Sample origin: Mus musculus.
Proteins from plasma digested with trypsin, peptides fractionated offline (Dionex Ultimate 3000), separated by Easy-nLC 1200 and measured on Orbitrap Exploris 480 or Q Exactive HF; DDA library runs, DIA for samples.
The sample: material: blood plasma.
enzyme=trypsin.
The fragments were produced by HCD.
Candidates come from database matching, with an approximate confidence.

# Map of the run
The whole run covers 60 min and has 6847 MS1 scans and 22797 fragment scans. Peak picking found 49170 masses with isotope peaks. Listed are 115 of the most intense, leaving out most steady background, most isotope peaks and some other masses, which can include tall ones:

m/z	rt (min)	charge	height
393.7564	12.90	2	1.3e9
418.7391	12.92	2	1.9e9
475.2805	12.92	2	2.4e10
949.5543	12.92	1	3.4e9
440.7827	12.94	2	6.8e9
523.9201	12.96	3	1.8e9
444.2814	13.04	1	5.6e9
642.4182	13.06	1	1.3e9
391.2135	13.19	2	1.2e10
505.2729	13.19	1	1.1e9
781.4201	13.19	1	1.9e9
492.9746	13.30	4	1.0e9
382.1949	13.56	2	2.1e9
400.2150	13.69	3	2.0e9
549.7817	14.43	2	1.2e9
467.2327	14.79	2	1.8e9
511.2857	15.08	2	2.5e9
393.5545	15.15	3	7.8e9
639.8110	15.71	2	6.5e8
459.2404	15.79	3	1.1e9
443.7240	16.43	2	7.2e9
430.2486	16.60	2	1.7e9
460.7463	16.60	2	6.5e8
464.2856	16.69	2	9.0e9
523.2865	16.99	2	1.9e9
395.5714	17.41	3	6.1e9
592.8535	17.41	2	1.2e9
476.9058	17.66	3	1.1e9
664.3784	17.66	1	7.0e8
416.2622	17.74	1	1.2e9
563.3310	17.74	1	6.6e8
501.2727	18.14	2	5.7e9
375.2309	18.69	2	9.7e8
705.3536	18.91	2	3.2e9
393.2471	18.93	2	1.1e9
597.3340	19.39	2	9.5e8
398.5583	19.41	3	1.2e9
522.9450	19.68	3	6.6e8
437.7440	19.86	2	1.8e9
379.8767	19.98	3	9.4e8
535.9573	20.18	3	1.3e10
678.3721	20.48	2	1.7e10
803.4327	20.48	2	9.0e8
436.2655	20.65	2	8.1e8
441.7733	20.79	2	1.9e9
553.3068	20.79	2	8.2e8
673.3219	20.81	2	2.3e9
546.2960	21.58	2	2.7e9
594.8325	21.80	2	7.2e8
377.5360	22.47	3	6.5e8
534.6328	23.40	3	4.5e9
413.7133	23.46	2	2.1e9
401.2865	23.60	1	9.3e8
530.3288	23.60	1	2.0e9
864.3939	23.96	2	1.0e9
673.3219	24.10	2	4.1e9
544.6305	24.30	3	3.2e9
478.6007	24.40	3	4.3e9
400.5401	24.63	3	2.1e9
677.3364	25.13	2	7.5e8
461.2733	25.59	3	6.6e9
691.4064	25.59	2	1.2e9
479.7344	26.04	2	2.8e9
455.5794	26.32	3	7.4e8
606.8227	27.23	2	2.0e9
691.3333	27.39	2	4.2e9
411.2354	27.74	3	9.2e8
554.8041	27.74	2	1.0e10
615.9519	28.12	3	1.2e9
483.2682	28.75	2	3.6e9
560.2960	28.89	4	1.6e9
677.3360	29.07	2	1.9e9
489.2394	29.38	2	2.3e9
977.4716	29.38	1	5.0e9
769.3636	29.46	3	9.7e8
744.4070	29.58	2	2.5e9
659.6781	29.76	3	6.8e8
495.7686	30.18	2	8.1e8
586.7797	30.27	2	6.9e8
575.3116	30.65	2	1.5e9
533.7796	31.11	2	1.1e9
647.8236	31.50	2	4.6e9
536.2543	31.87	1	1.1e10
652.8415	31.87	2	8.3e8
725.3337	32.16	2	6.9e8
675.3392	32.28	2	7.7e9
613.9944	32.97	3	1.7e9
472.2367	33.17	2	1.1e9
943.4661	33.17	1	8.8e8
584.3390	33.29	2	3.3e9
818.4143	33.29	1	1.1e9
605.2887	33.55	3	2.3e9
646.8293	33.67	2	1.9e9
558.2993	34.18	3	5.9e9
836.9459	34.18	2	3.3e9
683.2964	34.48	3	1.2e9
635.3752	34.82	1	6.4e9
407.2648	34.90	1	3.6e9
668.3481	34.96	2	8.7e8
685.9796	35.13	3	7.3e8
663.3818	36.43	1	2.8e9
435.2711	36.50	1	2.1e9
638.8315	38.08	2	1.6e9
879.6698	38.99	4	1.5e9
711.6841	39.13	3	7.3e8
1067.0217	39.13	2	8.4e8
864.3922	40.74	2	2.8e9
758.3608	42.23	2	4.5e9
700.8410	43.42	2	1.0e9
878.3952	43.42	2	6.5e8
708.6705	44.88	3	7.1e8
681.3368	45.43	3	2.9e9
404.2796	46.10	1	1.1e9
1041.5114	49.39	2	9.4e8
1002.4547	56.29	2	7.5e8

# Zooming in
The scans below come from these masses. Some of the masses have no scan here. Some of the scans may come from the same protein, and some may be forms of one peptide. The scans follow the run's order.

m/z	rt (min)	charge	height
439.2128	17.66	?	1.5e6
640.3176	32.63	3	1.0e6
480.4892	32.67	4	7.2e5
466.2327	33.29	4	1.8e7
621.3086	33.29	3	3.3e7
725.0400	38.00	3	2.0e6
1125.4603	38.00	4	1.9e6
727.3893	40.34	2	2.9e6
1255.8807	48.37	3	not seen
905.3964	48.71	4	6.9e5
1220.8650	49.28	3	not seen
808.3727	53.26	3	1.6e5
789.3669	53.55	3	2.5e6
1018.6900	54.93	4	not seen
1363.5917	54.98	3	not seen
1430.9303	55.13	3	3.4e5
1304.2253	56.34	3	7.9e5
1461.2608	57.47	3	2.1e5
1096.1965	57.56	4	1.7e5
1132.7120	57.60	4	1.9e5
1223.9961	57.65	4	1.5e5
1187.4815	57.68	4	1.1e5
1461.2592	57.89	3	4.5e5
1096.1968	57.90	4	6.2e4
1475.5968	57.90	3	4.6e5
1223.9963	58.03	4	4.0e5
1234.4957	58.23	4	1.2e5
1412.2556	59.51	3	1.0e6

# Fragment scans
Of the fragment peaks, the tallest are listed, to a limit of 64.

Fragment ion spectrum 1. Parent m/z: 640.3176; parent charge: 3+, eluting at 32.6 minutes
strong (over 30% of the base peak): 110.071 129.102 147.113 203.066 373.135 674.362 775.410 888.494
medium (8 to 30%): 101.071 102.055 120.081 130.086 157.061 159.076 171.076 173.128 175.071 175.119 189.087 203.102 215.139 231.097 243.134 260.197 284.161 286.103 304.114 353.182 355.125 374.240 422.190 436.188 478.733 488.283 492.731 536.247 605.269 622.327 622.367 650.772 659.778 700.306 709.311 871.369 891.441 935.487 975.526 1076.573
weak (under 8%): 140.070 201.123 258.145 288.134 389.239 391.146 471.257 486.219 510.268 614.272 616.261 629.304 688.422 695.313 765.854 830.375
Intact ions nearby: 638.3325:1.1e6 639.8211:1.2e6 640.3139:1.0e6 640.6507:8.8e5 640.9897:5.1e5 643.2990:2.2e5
Marked peaks:
147.113: y1 +K
260.197: y2 +L
389.239: y3 +E
688.422: y6 +SVL
935.487: y8 +SC(cam)
891.441: y14^2
871.369: b6
436.188: b6^2
492.731: b7^2 +L
536.247: b8^2 +S
616.261: b9^2 +C(cam)
659.778: b10^2 +S
709.311: b11^2 +V
765.854: b12^2 +L
830.375: b13^2 +E
129.102: y1-H2O
130.086: y1-NH3
650.772: b10-H2O^2
700.306: b11-H2O^2
102.055: Imm-E
110.071: Imm-H
120.081: Imm-F
Suggested sequence: HFRDEE(cam)LSC(cam)SVLELK, probability 0.30 / HFRDE(cam)ELSC(cam)SVLELK, probability 0.25 / H(cam)FRDEELSC(cam)SVLELK, probability 0.10 / anything else, probability 0.35

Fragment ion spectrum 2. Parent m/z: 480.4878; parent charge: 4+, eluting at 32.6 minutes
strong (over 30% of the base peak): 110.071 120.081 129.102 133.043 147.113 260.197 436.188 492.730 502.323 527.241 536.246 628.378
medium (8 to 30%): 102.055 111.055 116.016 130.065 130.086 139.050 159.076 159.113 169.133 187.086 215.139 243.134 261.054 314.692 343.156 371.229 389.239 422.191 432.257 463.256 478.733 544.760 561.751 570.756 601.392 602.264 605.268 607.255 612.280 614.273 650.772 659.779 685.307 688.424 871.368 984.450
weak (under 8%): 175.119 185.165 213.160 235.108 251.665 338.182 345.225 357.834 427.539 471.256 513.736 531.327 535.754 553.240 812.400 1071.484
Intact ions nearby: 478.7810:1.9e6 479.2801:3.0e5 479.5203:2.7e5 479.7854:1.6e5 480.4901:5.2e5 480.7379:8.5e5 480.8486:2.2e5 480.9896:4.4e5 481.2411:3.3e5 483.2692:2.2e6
Marked peaks:
147.113: y1 +K
260.197: y2 +L
389.239: y3 +E
502.323: y4 +L
251.665: y4^2
601.392: y5 +V
688.424: y6 +S
685.307: b5
343.156: b5^2
871.368: b6 +E(cam)
436.188: b6^2
984.450: b7 +L
492.730: b7^2
1071.484: b8 +S
536.246: b8^2
357.834: b8^3
659.779: b10^2 +C(cam)S
129.102: y1-H2O
130.086: y1-NH3
371.229: y3-H2O
527.241: b8-H2O^2
607.255: b9-H2O^2
650.772: b10-H2O^2
185.165: internal-VL-CO
213.160: internal-VL
215.139: internal-LE-CO
243.134: internal-LE
102.055: Imm-E
110.071: Imm-H
120.081: Imm-F
133.043: Imm-C(cam)
Suggested sequence: HFRDEE(cam)LSC(cam)SVLELK, probability 0.85 / anything else, probability 0.15

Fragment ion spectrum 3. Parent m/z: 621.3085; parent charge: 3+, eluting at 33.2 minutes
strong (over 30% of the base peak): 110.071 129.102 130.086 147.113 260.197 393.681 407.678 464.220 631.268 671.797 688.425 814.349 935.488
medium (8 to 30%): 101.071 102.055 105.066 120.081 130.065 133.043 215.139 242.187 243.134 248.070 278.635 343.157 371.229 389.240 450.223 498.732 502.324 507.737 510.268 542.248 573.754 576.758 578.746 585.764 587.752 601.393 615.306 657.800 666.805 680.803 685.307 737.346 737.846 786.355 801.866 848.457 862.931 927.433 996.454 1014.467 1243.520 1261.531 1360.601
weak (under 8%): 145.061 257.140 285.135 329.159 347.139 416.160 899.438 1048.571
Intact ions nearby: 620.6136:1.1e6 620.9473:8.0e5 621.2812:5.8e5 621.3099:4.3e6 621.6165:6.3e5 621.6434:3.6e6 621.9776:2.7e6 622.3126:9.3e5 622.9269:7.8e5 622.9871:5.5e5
Against scan 2, this peptide measures about 57.02 Da lighter. Recurring here: that scan's b5, b5^2, y1, y2, y3, y4, y5 and y6. Shifted by that mass, divided by the ion's charge: that scan's b6 to 814.349, b6^2 to 407.678, b7 to 927.433, b7^2 to 464.220, b8 to 1014.467.
Marked peaks:
147.113: y1 +K
260.197: y2 +L
389.240: y3 +E
502.324: y4 +L
601.393: y5 +V
688.425: y6 +S
848.457: y7 +C(cam)
935.488: y8 +S
1048.571: y9 +L
862.931: y14^2
285.135: b2 +HF
278.635: b4^2 +RD
685.307: b5 +E
343.157: b5^2
814.349: b6 +E
407.678: b6^2
927.433: b7 +L
464.220: b7^2
1014.467: b8 +S
507.737: b8^2
587.752: b9^2 +C(cam)
1261.531: b10 +S
631.268: b10^2
1360.601: b11 +V
680.803: b11^2
737.346: b12^2 +L
801.866: b13^2 +E
129.102: y1-H2O
130.086: y1-NH3
242.187: y2-H2O
371.229: y3-H2O
996.454: b8-H2O
498.732: b8-H2O^2
578.746: b9-H2O^2
1243.520: b10-H2O
671.797: b11-H2O^2
257.140: a2
786.355: a6
899.438: a7
615.306: precursor-H2O^3
215.139: internal-EL-CO
243.134: internal-EL
248.070: internal-SC(cam)
347.139: internal-C(cam)SV
102.055: Imm-E
110.071: Imm-H
120.081: Imm-F
133.043: Imm-C(cam)
737.846: b12^2 iso1
Suggested sequence: HFRDEELSC(cam)SVLELK, probability 0.99

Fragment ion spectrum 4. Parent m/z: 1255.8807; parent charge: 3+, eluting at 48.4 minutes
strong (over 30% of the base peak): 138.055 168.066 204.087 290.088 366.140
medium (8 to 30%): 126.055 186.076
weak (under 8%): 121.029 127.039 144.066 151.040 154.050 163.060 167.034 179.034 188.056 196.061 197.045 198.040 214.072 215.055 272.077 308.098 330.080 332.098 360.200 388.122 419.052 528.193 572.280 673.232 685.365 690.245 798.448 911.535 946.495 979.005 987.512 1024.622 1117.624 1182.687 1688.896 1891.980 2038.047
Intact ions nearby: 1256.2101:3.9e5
Marked peaks:
360.200: y3 +QGR
572.280: y5 +PD
685.365: y6 +L
798.448: y7 +I
911.535: y8 +L
1024.622: y9 +L
1182.687: y11 +SA
1117.624: b11
987.512: b10-NH3
138.055: oxonium HexNAc fragment
144.066: oxonium HexNAc fragment
168.066: oxonium HexNAc-2H2O
186.076: oxonium HexNAc-H2O
204.087: oxonium HexNAc
290.088: oxonium NeuGc-H2O
308.098: oxonium NeuGc
366.140: oxonium HexHexNAc
528.193: oxonium Hex2HexNAc
946.495: Y1^2
1688.896: Y0
1891.980: Y1
2038.047: Y1+Fuc
Suggested sequence: YTGN(HexNAc4Hex5Fuc1NeuGc1)ASALLILPDQGR selected as M+1, probability 0.90

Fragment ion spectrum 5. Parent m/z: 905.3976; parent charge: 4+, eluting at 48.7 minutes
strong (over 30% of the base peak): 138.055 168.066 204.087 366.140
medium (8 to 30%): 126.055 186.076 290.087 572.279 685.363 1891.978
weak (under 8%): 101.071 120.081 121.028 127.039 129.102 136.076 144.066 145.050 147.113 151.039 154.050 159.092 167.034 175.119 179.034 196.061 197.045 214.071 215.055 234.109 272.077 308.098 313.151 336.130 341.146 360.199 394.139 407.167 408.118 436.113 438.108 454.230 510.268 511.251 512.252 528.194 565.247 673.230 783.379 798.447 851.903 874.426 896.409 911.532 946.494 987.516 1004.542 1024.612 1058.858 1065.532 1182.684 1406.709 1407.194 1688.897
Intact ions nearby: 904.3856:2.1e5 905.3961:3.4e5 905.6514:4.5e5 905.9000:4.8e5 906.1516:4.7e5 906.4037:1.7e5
Marked peaks:
175.119: y1 +R
360.199: y3 +QG
572.279: y5 +PD
685.363: y6 +L
798.447: y7 +I
911.532: y8 +L
1024.612: y9 +L
1182.684: y11 +SA
1004.542: b10
874.426: b9-NH3
987.516: b10-NH3
138.055: oxonium HexNAc fragment
144.066: oxonium HexNAc fragment
168.066: oxonium HexNAc-2H2O
186.076: oxonium HexNAc-H2O
204.087: oxonium HexNAc
290.087: oxonium NeuGc-H2O
308.098: oxonium NeuGc
366.140: oxonium HexHexNAc
528.194: oxonium Hex2HexNAc
946.494: Y1^2
1688.897: Y0
1891.978: Y1
341.146: internal-PDQ
454.230: internal-LPDQ
101.071: Imm-Q
136.076: Imm-Y
Suggested sequence: YTGN(HexNAc4Hex5NeuGc1)ASALLILPDQGR, probability 0.90

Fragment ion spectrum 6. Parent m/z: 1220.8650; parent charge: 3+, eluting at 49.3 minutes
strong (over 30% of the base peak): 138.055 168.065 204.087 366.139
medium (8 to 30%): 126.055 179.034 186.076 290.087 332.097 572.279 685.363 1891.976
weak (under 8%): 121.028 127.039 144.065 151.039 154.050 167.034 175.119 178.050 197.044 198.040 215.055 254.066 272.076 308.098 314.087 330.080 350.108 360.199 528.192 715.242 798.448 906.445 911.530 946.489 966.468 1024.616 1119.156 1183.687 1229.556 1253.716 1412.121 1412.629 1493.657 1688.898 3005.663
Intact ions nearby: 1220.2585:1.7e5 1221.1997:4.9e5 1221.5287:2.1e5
Marked peaks:
175.119: y1 +R
360.199: y3 +QG
572.279: y5 +PD
685.363: y6 +L
798.448: y7 +I
911.530: y8 +L
1024.616: y9 +L
1253.716: y12 +ASA
138.055: oxonium HexNAc fragment
144.065: oxonium HexNAc fragment
168.065: oxonium HexNAc-2H2O
186.076: oxonium HexNAc-H2O
204.087: oxonium HexNAc
290.087: oxonium NeuGc-H2O
308.098: oxonium NeuGc
366.139: oxonium HexHexNAc
528.192: oxonium Hex2HexNAc
946.489: Y1^2
1688.898: Y0
1891.976: Y1
Suggested sequence: YTGN(HexNAc5Hex4NeuGc1)ASALLILPDQGR selected as M+1, probability 0.90

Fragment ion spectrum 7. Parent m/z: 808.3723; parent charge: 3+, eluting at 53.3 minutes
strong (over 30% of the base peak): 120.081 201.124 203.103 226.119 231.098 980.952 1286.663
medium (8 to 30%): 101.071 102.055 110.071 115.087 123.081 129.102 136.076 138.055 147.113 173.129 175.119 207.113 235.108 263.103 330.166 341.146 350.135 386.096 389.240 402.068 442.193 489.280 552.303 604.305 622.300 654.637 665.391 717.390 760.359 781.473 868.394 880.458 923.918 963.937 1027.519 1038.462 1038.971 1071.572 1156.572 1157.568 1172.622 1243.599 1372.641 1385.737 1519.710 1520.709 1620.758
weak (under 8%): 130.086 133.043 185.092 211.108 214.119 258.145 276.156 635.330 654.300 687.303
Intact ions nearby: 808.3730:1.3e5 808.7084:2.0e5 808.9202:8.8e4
Marked peaks:
175.119: y1 +R
489.280: y3 +EK(cam)
604.305: y4 +D
717.390: y5 +L
880.458: y6 +Y
1027.519: y7 +F
1156.572: y8 +E
1243.599: y9 +S
622.300: y9^2
1372.641: y10 +E
1519.710: y11 +F
760.359: y11^2
1620.758: y12 +T
868.394: y13^2 +D
980.952: y15^2 +PQ
1038.462: y16^2 +D
201.124: b2 +IS
923.918: y14-NH3^2
173.129: a2
207.113: internal-SF-CO
226.119: internal-PQ
235.108: internal-SF
263.103: internal-FD
341.146: internal-DPQ
350.135: internal-SFD
442.193: internal-PQDT
101.071: Imm-Q
102.055: Imm-E
120.081: Imm-F
136.076: Imm-Y
1038.971: y16^2 iso1
1157.568: y8 iso1
1520.709: y11 iso1
Suggested sequence: ISFDPQDTFESEFYLDEK(cam)R, probability 0.45 / ISFDPQDTFESEFYLDE(cam)KR, probability 0.25 / anything else, probability 0.30

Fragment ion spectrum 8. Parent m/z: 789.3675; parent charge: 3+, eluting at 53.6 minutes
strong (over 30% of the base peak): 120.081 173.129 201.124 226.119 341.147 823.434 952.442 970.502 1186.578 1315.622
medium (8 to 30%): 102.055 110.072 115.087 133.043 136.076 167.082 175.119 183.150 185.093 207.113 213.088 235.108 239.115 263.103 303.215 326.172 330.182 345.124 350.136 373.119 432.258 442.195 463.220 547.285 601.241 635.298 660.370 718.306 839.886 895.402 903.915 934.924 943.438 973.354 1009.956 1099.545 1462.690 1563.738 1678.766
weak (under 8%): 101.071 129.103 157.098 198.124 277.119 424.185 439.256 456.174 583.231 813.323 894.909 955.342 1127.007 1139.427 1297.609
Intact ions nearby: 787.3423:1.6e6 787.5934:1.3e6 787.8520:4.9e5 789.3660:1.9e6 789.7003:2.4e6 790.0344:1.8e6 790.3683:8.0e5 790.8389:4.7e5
Marked peaks:
175.119: y1 +R
303.215: y2 +K
432.258: y3 +E
547.285: y4 +D
660.370: y5 +L
823.434: y6 +Y
970.502: y7 +F
1099.545: y8 +E
1186.578: y9 +S
1315.622: y10 +E
1462.690: y11 +F
1563.738: y12 +T
1678.766: y13 +D
839.886: y13^2
903.915: y14^2 +Q
952.442: y15^2 +P
1009.956: y16^2 +D
1127.007: y18^2 +SF
201.124: b2 +IS
463.220: b4 +FD
1297.609: y10-H2O
894.909: y14-H2O^2
895.402: y14-NH3^2
943.438: y15-H2O^2
330.182: b3-H2O
173.129: a2
185.093: internal-DP-CO
198.124: internal-PQ-CO
207.113: internal-SF-CO
213.088: internal-DP
226.119: internal-PQ
235.108: internal-SF
263.103: internal-FD
277.119: internal-FE
341.147: internal-DPQ
350.136: internal-SFD
442.195: internal-PQDT
456.174: internal-DPQD
718.306: internal-PQDTFE
101.071: Imm-Q
102.055: Imm-E
120.081: Imm-F
136.076: Imm-Y
Suggested sequence: ISFDPQDTFESEFYLDEKR, probability 0.99

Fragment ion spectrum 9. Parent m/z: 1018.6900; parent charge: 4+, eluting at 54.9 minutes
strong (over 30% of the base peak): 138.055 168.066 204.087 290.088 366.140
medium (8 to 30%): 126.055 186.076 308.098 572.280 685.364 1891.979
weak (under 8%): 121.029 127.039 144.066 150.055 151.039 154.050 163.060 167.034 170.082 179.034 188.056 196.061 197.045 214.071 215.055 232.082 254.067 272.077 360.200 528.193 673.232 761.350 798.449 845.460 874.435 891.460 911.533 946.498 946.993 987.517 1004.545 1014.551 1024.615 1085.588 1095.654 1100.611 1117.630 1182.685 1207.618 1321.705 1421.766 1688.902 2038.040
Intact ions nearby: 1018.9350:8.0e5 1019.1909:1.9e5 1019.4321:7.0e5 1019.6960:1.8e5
Marked peaks:
360.200: y3 +QGR
572.280: y5 +PD
685.364: y6 +L
798.449: y7 +I
911.533: y8 +L
1024.615: y9 +L
1095.654: y10 +A
1182.685: y11 +S
891.460: b9
1004.545: b10 +I
1117.630: b11 +L
761.350: b8-NH3
874.435: b9-NH3
987.517: b10-NH3
1100.611: b11-NH3
138.055: oxonium HexNAc fragment
144.066: oxonium HexNAc fragment
168.066: oxonium HexNAc-2H2O
186.076: oxonium HexNAc-H2O
204.087: oxonium HexNAc
290.088: oxonium NeuGc-H2O
308.098: oxonium NeuGc
366.140: oxonium HexHexNAc
528.193: oxonium Hex2HexNAc
946.498: Y1^2
1688.902: Y0
1891.979: Y1
2038.040: Y1+Fuc
946.993: Y1^2 iso1
Suggested sequence: YTGN(HexNAc4Hex5Fuc1NeuGc2)ASALLILPDQGR, probability 0.90

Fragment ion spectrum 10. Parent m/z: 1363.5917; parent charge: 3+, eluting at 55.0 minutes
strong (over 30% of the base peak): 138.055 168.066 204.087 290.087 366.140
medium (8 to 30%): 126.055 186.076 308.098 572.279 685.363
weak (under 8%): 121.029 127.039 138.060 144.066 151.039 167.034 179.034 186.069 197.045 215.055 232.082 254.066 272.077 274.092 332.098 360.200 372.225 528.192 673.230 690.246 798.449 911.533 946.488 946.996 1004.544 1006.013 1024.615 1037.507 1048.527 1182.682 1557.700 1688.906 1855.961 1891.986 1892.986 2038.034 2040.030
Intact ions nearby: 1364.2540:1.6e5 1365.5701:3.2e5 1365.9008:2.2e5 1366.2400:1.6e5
Marked peaks:
360.200: y3 +QGR
572.279: y5 +PD
685.363: y6 +L
798.449: y7 +I
911.533: y8 +L
1024.615: y9 +L
1182.682: y11 +SA
1004.544: b10
138.055: oxonium HexNAc fragment
144.066: oxonium HexNAc fragment
168.066: oxonium HexNAc-2H2O
186.076: oxonium HexNAc-H2O
204.087: oxonium HexNAc
290.087: oxonium NeuGc-H2O
308.098: oxonium NeuGc
366.140: oxonium HexHexNAc
528.192: oxonium Hex2HexNAc
946.488: Y1^2
1688.906: Y0
1891.986: Y1
2038.034: Y1+Fuc
946.996: Y1^2 iso1
1892.986: Y1 iso1
Suggested sequence: YTGN(HexNAc4Hex7Fuc1NeuGc1)ASALLILPDQGR, probability 0.90

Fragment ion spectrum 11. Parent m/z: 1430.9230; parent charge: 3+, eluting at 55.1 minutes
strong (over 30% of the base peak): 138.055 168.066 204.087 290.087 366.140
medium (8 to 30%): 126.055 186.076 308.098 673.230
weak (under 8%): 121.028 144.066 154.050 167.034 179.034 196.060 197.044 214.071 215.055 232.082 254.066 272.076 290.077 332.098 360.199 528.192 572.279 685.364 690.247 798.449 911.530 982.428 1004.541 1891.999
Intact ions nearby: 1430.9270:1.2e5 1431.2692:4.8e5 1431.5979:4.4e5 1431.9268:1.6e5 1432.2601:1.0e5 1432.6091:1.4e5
Marked peaks: none
Suggested sequence: none found

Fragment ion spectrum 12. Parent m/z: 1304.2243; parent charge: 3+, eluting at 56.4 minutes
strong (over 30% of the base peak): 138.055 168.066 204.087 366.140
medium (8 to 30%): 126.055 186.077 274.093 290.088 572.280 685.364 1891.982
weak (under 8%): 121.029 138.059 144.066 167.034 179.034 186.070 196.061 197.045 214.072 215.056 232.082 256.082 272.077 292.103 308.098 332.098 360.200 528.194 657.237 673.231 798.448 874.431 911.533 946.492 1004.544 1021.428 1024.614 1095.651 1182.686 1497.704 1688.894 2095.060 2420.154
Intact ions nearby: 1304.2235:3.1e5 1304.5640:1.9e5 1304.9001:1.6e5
Marked peaks:
360.200: y3 +QGR
572.280: y5 +PD
685.364: y6 +L
798.448: y7 +I
911.533: y8 +L
1024.614: y9 +L
1095.651: y10 +A
1182.686: y11 +S
1004.544: b10
874.431: b9-NH3
138.055: oxonium HexNAc fragment
144.066: oxonium HexNAc fragment
168.066: oxonium HexNAc-2H2O
186.077: oxonium HexNAc-H2O
204.087: oxonium HexNAc
274.093: oxonium NeuAc-H2O
290.088: oxonium NeuGc-H2O
292.103: oxonium NeuAc
308.098: oxonium NeuGc
366.140: oxonium HexHexNAc
528.194: oxonium Hex2HexNAc
657.237: oxonium HexHexNAcNeuAc
946.492: Y1^2
1688.894: Y0
1891.982: Y1
2095.060: Y2
Suggested sequence: YTGN(HexNAc4Hex5NeuAc1NeuGc1)ASALLILPDQGR selected as M+1, probability 0.90

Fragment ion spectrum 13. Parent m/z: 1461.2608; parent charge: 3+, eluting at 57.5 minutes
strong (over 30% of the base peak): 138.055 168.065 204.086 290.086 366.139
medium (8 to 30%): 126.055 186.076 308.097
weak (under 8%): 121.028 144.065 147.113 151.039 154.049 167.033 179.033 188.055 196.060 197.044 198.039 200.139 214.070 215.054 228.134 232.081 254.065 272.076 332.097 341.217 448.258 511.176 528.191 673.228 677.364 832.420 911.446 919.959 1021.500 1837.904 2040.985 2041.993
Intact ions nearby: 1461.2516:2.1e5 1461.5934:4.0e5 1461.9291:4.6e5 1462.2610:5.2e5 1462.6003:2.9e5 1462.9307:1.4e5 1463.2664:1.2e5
Marked peaks:
147.113: y1 +K
448.258: y4 +GMI
677.364: y6 +TQ
228.134: b2 +NL
341.217: b3 +I
832.420: b7
200.139: a2
138.055: oxonium HexNAc fragment
144.065: oxonium HexNAc fragment
168.065: oxonium HexNAc-2H2O
186.076: oxonium HexNAc-H2O
204.086: oxonium HexNAc
290.086: oxonium NeuGc-H2O
308.097: oxonium NeuGc
366.139: oxonium HexHexNAc
528.191: oxonium Hex2HexNAc
1837.904: Y0
2040.985: Y1
2041.993: Y1 iso1
Suggested sequence: NLINDYVSN(HexNAc4Hex5NeuGc3)QTQGMIK, probability 0.90

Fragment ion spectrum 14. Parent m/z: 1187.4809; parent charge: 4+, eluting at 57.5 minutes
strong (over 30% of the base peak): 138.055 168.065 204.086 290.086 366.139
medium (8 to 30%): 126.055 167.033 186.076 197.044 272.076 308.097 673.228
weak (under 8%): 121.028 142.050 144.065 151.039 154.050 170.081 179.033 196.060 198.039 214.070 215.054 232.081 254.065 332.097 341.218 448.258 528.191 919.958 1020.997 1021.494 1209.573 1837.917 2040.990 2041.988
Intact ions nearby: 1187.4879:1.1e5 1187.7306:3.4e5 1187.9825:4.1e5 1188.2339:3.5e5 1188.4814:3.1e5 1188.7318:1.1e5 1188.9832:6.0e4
Marked peaks: none
Suggested sequence: no confident match

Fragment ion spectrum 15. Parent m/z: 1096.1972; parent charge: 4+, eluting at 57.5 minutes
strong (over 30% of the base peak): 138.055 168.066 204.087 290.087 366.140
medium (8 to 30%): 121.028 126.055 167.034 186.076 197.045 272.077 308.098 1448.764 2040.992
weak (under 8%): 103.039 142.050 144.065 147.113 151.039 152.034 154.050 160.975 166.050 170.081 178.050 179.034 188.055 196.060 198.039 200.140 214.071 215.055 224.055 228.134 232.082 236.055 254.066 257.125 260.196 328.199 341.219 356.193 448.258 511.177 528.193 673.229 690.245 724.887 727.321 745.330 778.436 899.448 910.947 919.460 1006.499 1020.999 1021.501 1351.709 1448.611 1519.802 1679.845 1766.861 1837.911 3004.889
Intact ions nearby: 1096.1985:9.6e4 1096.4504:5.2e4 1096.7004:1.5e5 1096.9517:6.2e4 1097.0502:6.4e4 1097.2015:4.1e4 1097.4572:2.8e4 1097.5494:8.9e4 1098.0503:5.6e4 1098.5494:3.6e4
Marked peaks:
147.113: y1 +K
260.196: y2 +I
448.258: y4 +GM
1006.499: y9
228.134: b2 +NL
341.219: b3 +I
919.460: b8
200.140: a2
138.055: oxonium HexNAc fragment
144.065: oxonium HexNAc fragment
168.066: oxonium HexNAc-2H2O
186.076: oxonium HexNAc-H2O
204.087: oxonium HexNAc
290.087: oxonium NeuGc-H2O
308.098: oxonium NeuGc
366.140: oxonium HexHexNAc
528.193: oxonium Hex2HexNAc
1020.999: Y1^2
1837.911: Y0
2040.992: Y1
1021.501: Y1^2 iso1
Suggested sequence: NLINDYVSN(HexNAc4Hex5NeuGc3)QTQGMIK, probability 0.90

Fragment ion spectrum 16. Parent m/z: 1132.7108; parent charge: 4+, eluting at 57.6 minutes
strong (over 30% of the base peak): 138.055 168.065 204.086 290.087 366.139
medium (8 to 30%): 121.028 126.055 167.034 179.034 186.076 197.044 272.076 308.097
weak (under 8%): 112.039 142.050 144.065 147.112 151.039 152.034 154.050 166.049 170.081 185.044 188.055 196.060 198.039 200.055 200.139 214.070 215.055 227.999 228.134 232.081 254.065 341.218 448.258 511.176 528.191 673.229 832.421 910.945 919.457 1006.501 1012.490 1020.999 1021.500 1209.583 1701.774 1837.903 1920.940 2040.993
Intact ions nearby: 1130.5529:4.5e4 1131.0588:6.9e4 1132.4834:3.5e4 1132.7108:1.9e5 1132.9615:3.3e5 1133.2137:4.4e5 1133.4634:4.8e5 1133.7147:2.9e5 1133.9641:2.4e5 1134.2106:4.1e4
Marked peaks:
147.112: y1 +K
448.258: y4 +GMI
1006.501: y9
228.134: b2 +NL
341.218: b3 +I
832.421: b7
919.457: b8 +S
200.139: a2
138.055: oxonium HexNAc fragment
144.065: oxonium HexNAc fragment
168.065: oxonium HexNAc-2H2O
186.076: oxonium HexNAc-H2O
204.086: oxonium HexNAc
290.087: oxonium NeuGc-H2O
308.097: oxonium NeuGc
366.139: oxonium HexHexNAc
528.191: oxonium Hex2HexNAc
1020.999: Y1^2
1837.903: Y0
2040.993: Y1
1021.500: Y1^2 iso1
Suggested sequence: NLINDYVSNQTQGMIK carrying about 2690 Da of N-glycan of unsettled composition, probability 0.90

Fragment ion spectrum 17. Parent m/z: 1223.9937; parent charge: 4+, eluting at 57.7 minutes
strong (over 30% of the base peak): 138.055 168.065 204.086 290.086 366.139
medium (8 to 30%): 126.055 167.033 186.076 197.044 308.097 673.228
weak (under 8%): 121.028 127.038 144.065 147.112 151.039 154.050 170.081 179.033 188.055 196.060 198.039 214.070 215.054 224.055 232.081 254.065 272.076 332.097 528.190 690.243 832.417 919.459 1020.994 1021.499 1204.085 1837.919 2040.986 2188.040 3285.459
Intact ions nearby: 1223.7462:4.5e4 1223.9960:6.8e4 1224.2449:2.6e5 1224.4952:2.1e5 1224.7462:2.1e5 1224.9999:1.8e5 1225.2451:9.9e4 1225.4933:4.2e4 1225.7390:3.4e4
Marked peaks:
147.112: y1 +K
832.417: b7
919.459: b8 +S
138.055: oxonium HexNAc fragment
144.065: oxonium HexNAc fragment
168.065: oxonium HexNAc-2H2O
186.076: oxonium HexNAc-H2O
204.086: oxonium HexNAc
290.086: oxonium NeuGc-H2O
308.097: oxonium NeuGc
366.139: oxonium HexHexNAc
528.190: oxonium Hex2HexNAc
1020.994: Y1^2
1837.919: Y0
2040.986: Y1
1021.499: Y1^2 iso1
Suggested sequence: NLINDYVSNQTQGMIK carrying about 3055 Da of N-glycan of unsettled composition, probability 0.90

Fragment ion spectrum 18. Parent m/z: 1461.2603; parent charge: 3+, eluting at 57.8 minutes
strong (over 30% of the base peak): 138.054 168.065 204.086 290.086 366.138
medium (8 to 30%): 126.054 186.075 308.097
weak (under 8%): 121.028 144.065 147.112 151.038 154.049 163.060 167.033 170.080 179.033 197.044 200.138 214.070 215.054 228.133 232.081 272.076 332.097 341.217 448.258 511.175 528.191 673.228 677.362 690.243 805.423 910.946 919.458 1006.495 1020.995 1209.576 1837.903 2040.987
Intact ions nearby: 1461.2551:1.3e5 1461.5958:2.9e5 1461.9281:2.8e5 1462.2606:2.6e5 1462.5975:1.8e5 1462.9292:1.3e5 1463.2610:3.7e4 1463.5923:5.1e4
Marked peaks:
147.112: y1 +K
448.258: y4 +GMI
677.362: y6 +TQ
805.423: y7 +Q
1006.495: y9 +SN
228.133: b2 +NL
341.217: b3 +I
919.458: b8
200.138: a2
138.054: oxonium HexNAc fragment
144.065: oxonium HexNAc fragment
168.065: oxonium HexNAc-2H2O
186.075: oxonium HexNAc-H2O
204.086: oxonium HexNAc
290.086: oxonium NeuGc-H2O
308.097: oxonium NeuGc
366.138: oxonium HexHexNAc
528.191: oxonium Hex2HexNAc
1020.995: Y1^2
1837.903: Y0
2040.987: Y1
Suggested sequence: NLINDYVSN(HexNAc4Hex5NeuGc3)QTQGMIK, probability 0.90

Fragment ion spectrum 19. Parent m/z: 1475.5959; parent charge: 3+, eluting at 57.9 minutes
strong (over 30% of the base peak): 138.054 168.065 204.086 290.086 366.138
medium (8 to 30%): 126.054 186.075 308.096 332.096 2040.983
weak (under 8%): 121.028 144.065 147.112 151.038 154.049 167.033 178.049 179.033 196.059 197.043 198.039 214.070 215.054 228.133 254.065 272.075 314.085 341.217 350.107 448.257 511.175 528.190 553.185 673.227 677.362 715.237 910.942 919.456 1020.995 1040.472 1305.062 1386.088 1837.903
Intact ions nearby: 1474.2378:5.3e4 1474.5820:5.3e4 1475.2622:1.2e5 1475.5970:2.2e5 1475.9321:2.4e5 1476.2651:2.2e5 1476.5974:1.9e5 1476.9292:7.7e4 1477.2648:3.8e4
Marked peaks:
147.112: y1 +K
448.257: y4 +GMI
677.362: y6 +TQ
228.133: b2 +NL
341.217: b3 +I
919.456: b8
138.054: oxonium HexNAc fragment
144.065: oxonium HexNAc fragment
168.065: oxonium HexNAc-2H2O
186.075: oxonium HexNAc-H2O
204.086: oxonium HexNAc
290.086: oxonium NeuGc-H2O
308.096: oxonium NeuGc
366.138: oxonium HexHexNAc
528.190: oxonium Hex2HexNAc
1020.995: Y1^2
1837.903: Y0
2040.983: Y1
Suggested sequence: NLINDYVSNQTQGMIK carrying about 2586 Da of N-glycan of unsettled composition, taking the precursor as the M+1 isotope peak, probability 0.90

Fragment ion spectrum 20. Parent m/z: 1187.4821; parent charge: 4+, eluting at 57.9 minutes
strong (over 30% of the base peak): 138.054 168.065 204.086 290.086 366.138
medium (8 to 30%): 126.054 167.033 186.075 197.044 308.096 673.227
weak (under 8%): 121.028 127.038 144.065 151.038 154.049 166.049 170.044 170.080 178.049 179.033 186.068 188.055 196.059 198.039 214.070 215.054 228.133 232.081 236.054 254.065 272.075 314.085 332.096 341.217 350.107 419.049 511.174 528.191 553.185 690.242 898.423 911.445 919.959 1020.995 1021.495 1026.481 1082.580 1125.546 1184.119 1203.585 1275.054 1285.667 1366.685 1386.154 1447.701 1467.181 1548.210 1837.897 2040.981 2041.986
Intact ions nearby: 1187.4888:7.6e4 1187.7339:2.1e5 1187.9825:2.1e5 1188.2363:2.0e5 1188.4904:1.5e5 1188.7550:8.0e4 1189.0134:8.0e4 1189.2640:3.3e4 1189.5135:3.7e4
Marked peaks:
228.133: b2 +NL
341.217: b3 +I
1447.701: b13
138.054: oxonium HexNAc fragment
144.065: oxonium HexNAc fragment
168.065: oxonium HexNAc-2H2O
186.075: oxonium HexNAc-H2O
204.086: oxonium HexNAc
290.086: oxonium NeuGc-H2O
308.096: oxonium NeuGc
366.138: oxonium HexHexNAc
528.191: oxonium Hex2HexNAc
1020.995: Y1^2
1203.585: Y3^2
1837.897: Y0
2040.981: Y1
1021.495: Y1^2 iso1
2041.986: Y1 iso1
Suggested sequence: NLINDYVSN(HexNAc5Hex6NeuGc3)QTQGMIK, probability 0.90

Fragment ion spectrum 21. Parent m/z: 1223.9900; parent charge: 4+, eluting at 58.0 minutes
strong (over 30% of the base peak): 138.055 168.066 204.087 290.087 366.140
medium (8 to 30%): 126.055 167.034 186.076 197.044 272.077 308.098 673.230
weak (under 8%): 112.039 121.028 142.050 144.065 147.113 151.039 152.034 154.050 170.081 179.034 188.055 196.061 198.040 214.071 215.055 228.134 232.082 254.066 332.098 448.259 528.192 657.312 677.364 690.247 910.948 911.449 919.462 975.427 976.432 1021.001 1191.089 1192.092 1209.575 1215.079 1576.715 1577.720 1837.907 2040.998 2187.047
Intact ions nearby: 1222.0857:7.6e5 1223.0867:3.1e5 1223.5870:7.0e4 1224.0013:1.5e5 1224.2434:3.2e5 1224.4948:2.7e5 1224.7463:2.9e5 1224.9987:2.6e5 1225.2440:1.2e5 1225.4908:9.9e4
Marked peaks:
147.113: y1 +K
448.259: y4 +GMI
677.364: y6 +TQ
228.134: b2 +NL
138.055: oxonium HexNAc fragment
144.065: oxonium HexNAc fragment
168.066: oxonium HexNAc-2H2O
186.076: oxonium HexNAc-H2O
204.087: oxonium HexNAc
290.087: oxonium NeuGc-H2O
308.098: oxonium NeuGc
366.140: oxonium HexHexNAc
528.192: oxonium Hex2HexNAc
1021.001: Y1^2
1837.907: Y0
2040.998: Y1
2187.047: Y1+Fuc
Suggested sequence: NLINDYVSN(HexNAc5Hex6Fuc1NeuGc3)QTQGMIK, probability 0.90

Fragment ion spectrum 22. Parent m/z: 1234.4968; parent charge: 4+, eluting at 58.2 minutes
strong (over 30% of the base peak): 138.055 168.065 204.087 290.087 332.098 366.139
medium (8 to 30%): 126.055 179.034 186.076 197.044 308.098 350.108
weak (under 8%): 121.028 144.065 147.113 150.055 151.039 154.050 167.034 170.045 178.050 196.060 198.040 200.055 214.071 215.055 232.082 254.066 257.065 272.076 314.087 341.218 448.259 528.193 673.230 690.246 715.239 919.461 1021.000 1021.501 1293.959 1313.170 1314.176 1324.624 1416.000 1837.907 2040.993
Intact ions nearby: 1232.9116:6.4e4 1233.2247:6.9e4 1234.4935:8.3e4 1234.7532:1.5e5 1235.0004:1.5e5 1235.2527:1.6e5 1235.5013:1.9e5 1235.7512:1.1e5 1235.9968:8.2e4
Marked peaks:
147.113: y1 +K
448.259: y4 +GMI
341.218: b3 +NLI
919.461: b8
138.055: oxonium HexNAc fragment
144.065: oxonium HexNAc fragment
168.065: oxonium HexNAc-2H2O
186.076: oxonium HexNAc-H2O
204.087: oxonium HexNAc
366.139: oxonium HexHexNAc
528.193: oxonium Hex2HexNAc
1021.000: Y1^2
1837.907: Y0
2040.993: Y1
1021.501: Y1^2 iso1
Suggested sequence: NLINDYVSNQTQGMIK with an N-glycan of about 3097 Da, composition not settled, probability 0.90

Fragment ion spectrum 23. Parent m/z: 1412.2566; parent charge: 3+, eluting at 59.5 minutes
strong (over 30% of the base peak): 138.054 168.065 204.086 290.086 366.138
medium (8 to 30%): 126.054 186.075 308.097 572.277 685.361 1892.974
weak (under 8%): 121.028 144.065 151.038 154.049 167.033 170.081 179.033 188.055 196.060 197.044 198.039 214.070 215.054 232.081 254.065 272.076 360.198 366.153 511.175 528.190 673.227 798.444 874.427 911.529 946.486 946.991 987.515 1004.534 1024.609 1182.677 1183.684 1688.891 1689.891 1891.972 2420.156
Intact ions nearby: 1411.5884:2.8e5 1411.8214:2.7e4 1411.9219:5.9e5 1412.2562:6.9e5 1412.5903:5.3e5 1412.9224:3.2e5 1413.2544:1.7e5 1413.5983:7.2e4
Marked peaks:
360.198: y3 +QGR
572.277: y5 +PD
685.361: y6 +L
798.444: y7 +I
911.529: y8 +L
1024.609: y9 +L
1182.677: y11 +SA
1004.534: b10
874.427: b9-NH3
987.515: b10-NH3
138.054: oxonium HexNAc fragment
144.065: oxonium HexNAc fragment
168.065: oxonium HexNAc-2H2O
186.075: oxonium HexNAc-H2O
204.086: oxonium HexNAc
290.086: oxonium NeuGc-H2O
308.097: oxonium NeuGc
366.138: oxonium HexHexNAc
528.190: oxonium Hex2HexNAc
946.486: Y1^2
1688.891: Y0
1891.972: Y1
946.991: Y1^2 iso1
1183.684: y11 iso1
1689.891: Y0 iso1
1892.974: Y1 iso1
Suggested sequence: YTGN(HexNAc4Hex5NeuGc3)ASALLILPDQGR selected as M+2, probability 0.90

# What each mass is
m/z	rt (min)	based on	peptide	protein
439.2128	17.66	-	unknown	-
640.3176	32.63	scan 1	HFRDEE(cam)LSC(cam)SVLELK (only a guess)	Serpina3k (or a close relative), if the peptide is right
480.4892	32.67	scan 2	HFRDEE(cam)LSC(cam)SVLELK	Serpina3k (or a close relative)
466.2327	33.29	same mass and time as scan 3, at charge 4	HFRDEELSC(cam)SVLELK	Serpina3k (or a close relative)
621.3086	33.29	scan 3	HFRDEELSC(cam)SVLELK	Serpina3k (or a close relative)
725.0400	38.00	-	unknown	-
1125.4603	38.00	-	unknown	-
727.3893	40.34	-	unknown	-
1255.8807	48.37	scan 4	YTGN(HexNAc4Hex5Fuc1NeuGc1)ASALLILPDQGR selected as M+1	Serpina3k
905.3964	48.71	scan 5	YTGN(HexNAc4Hex5NeuGc1)ASALLILPDQGR	Serpina3k
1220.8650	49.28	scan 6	YTGN(HexNAc5Hex4NeuGc1)ASALLILPDQGR selected as M+1	Serpina3k
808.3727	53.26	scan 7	ISFDPQDTFESEFYLDEK(cam)R (only a guess)	Serpina3k (or a close relative), if the peptide is right
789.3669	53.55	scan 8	ISFDPQDTFESEFYLDEKR	Serpina3k (or a close relative)
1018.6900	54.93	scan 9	YTGN(HexNAc4Hex5Fuc1NeuGc2)ASALLILPDQGR	Serpina3k
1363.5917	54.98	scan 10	YTGN(HexNAc4Hex7Fuc1NeuGc1)ASALLILPDQGR	Serpina3k
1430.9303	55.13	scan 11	unknown	-
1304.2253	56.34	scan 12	YTGN(HexNAc4Hex5NeuAc1NeuGc1)ASALLILPDQGR selected as M+1	Serpina3k
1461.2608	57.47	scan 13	NLINDYVSN(HexNAc4Hex5NeuGc3)QTQGMIK	Serpina3k
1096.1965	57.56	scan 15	NLINDYVSN(HexNAc4Hex5NeuGc3)QTQGMIK	Serpina3k
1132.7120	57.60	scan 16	NLINDYVSNQTQGMIK with an N-glycan of about 2690 Da, composition not settled	Serpina3k
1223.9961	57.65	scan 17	NLINDYVSNQTQGMIK carrying about 3055 Da of N-glycan of unsettled composition	Serpina3k
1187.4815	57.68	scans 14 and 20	NLINDYVSN(HexNAc5Hex6NeuGc3)QTQGMIK	Serpina3k
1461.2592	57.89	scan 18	NLINDYVSN(HexNAc4Hex5NeuGc3)QTQGMIK	Serpina3k
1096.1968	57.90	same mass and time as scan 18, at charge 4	NLINDYVSN(HexNAc4Hex5NeuGc3)QTQGMIK	Serpina3k
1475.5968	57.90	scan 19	NLINDYVSNQTQGMIK, glycosylated (about 2586 Da of glycan, composition uncertain), taking the precursor as the M+1 isotope peak	Serpina3k
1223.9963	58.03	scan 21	NLINDYVSN(HexNAc5Hex6Fuc1NeuGc3)QTQGMIK	Serpina3k
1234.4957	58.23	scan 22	NLINDYVSNQTQGMIK, glycosylated (about 3097 Da of glycan, composition uncertain)	Serpina3k
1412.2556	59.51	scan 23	YTGN(HexNAc4Hex5NeuGc3)ASALLILPDQGR selected as M+2	Serpina3k

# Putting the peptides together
- Scans 2, 3, 4, 5, 6, 8, 9, 10, 12, 13, 15, 16, 17, 18, 19, 20, 21, 22 and 23: 4 peptides of Serine (or cysteine) peptidase inhibitor, clade A, member 3K (Serpina3k, A0A0R4J0I1). These scans cover residues 177-192, 218-236 and 252-282 of its 418 residues. 2 of the peptides could also come from a close relative. Scans 1 and 7 may belong here too.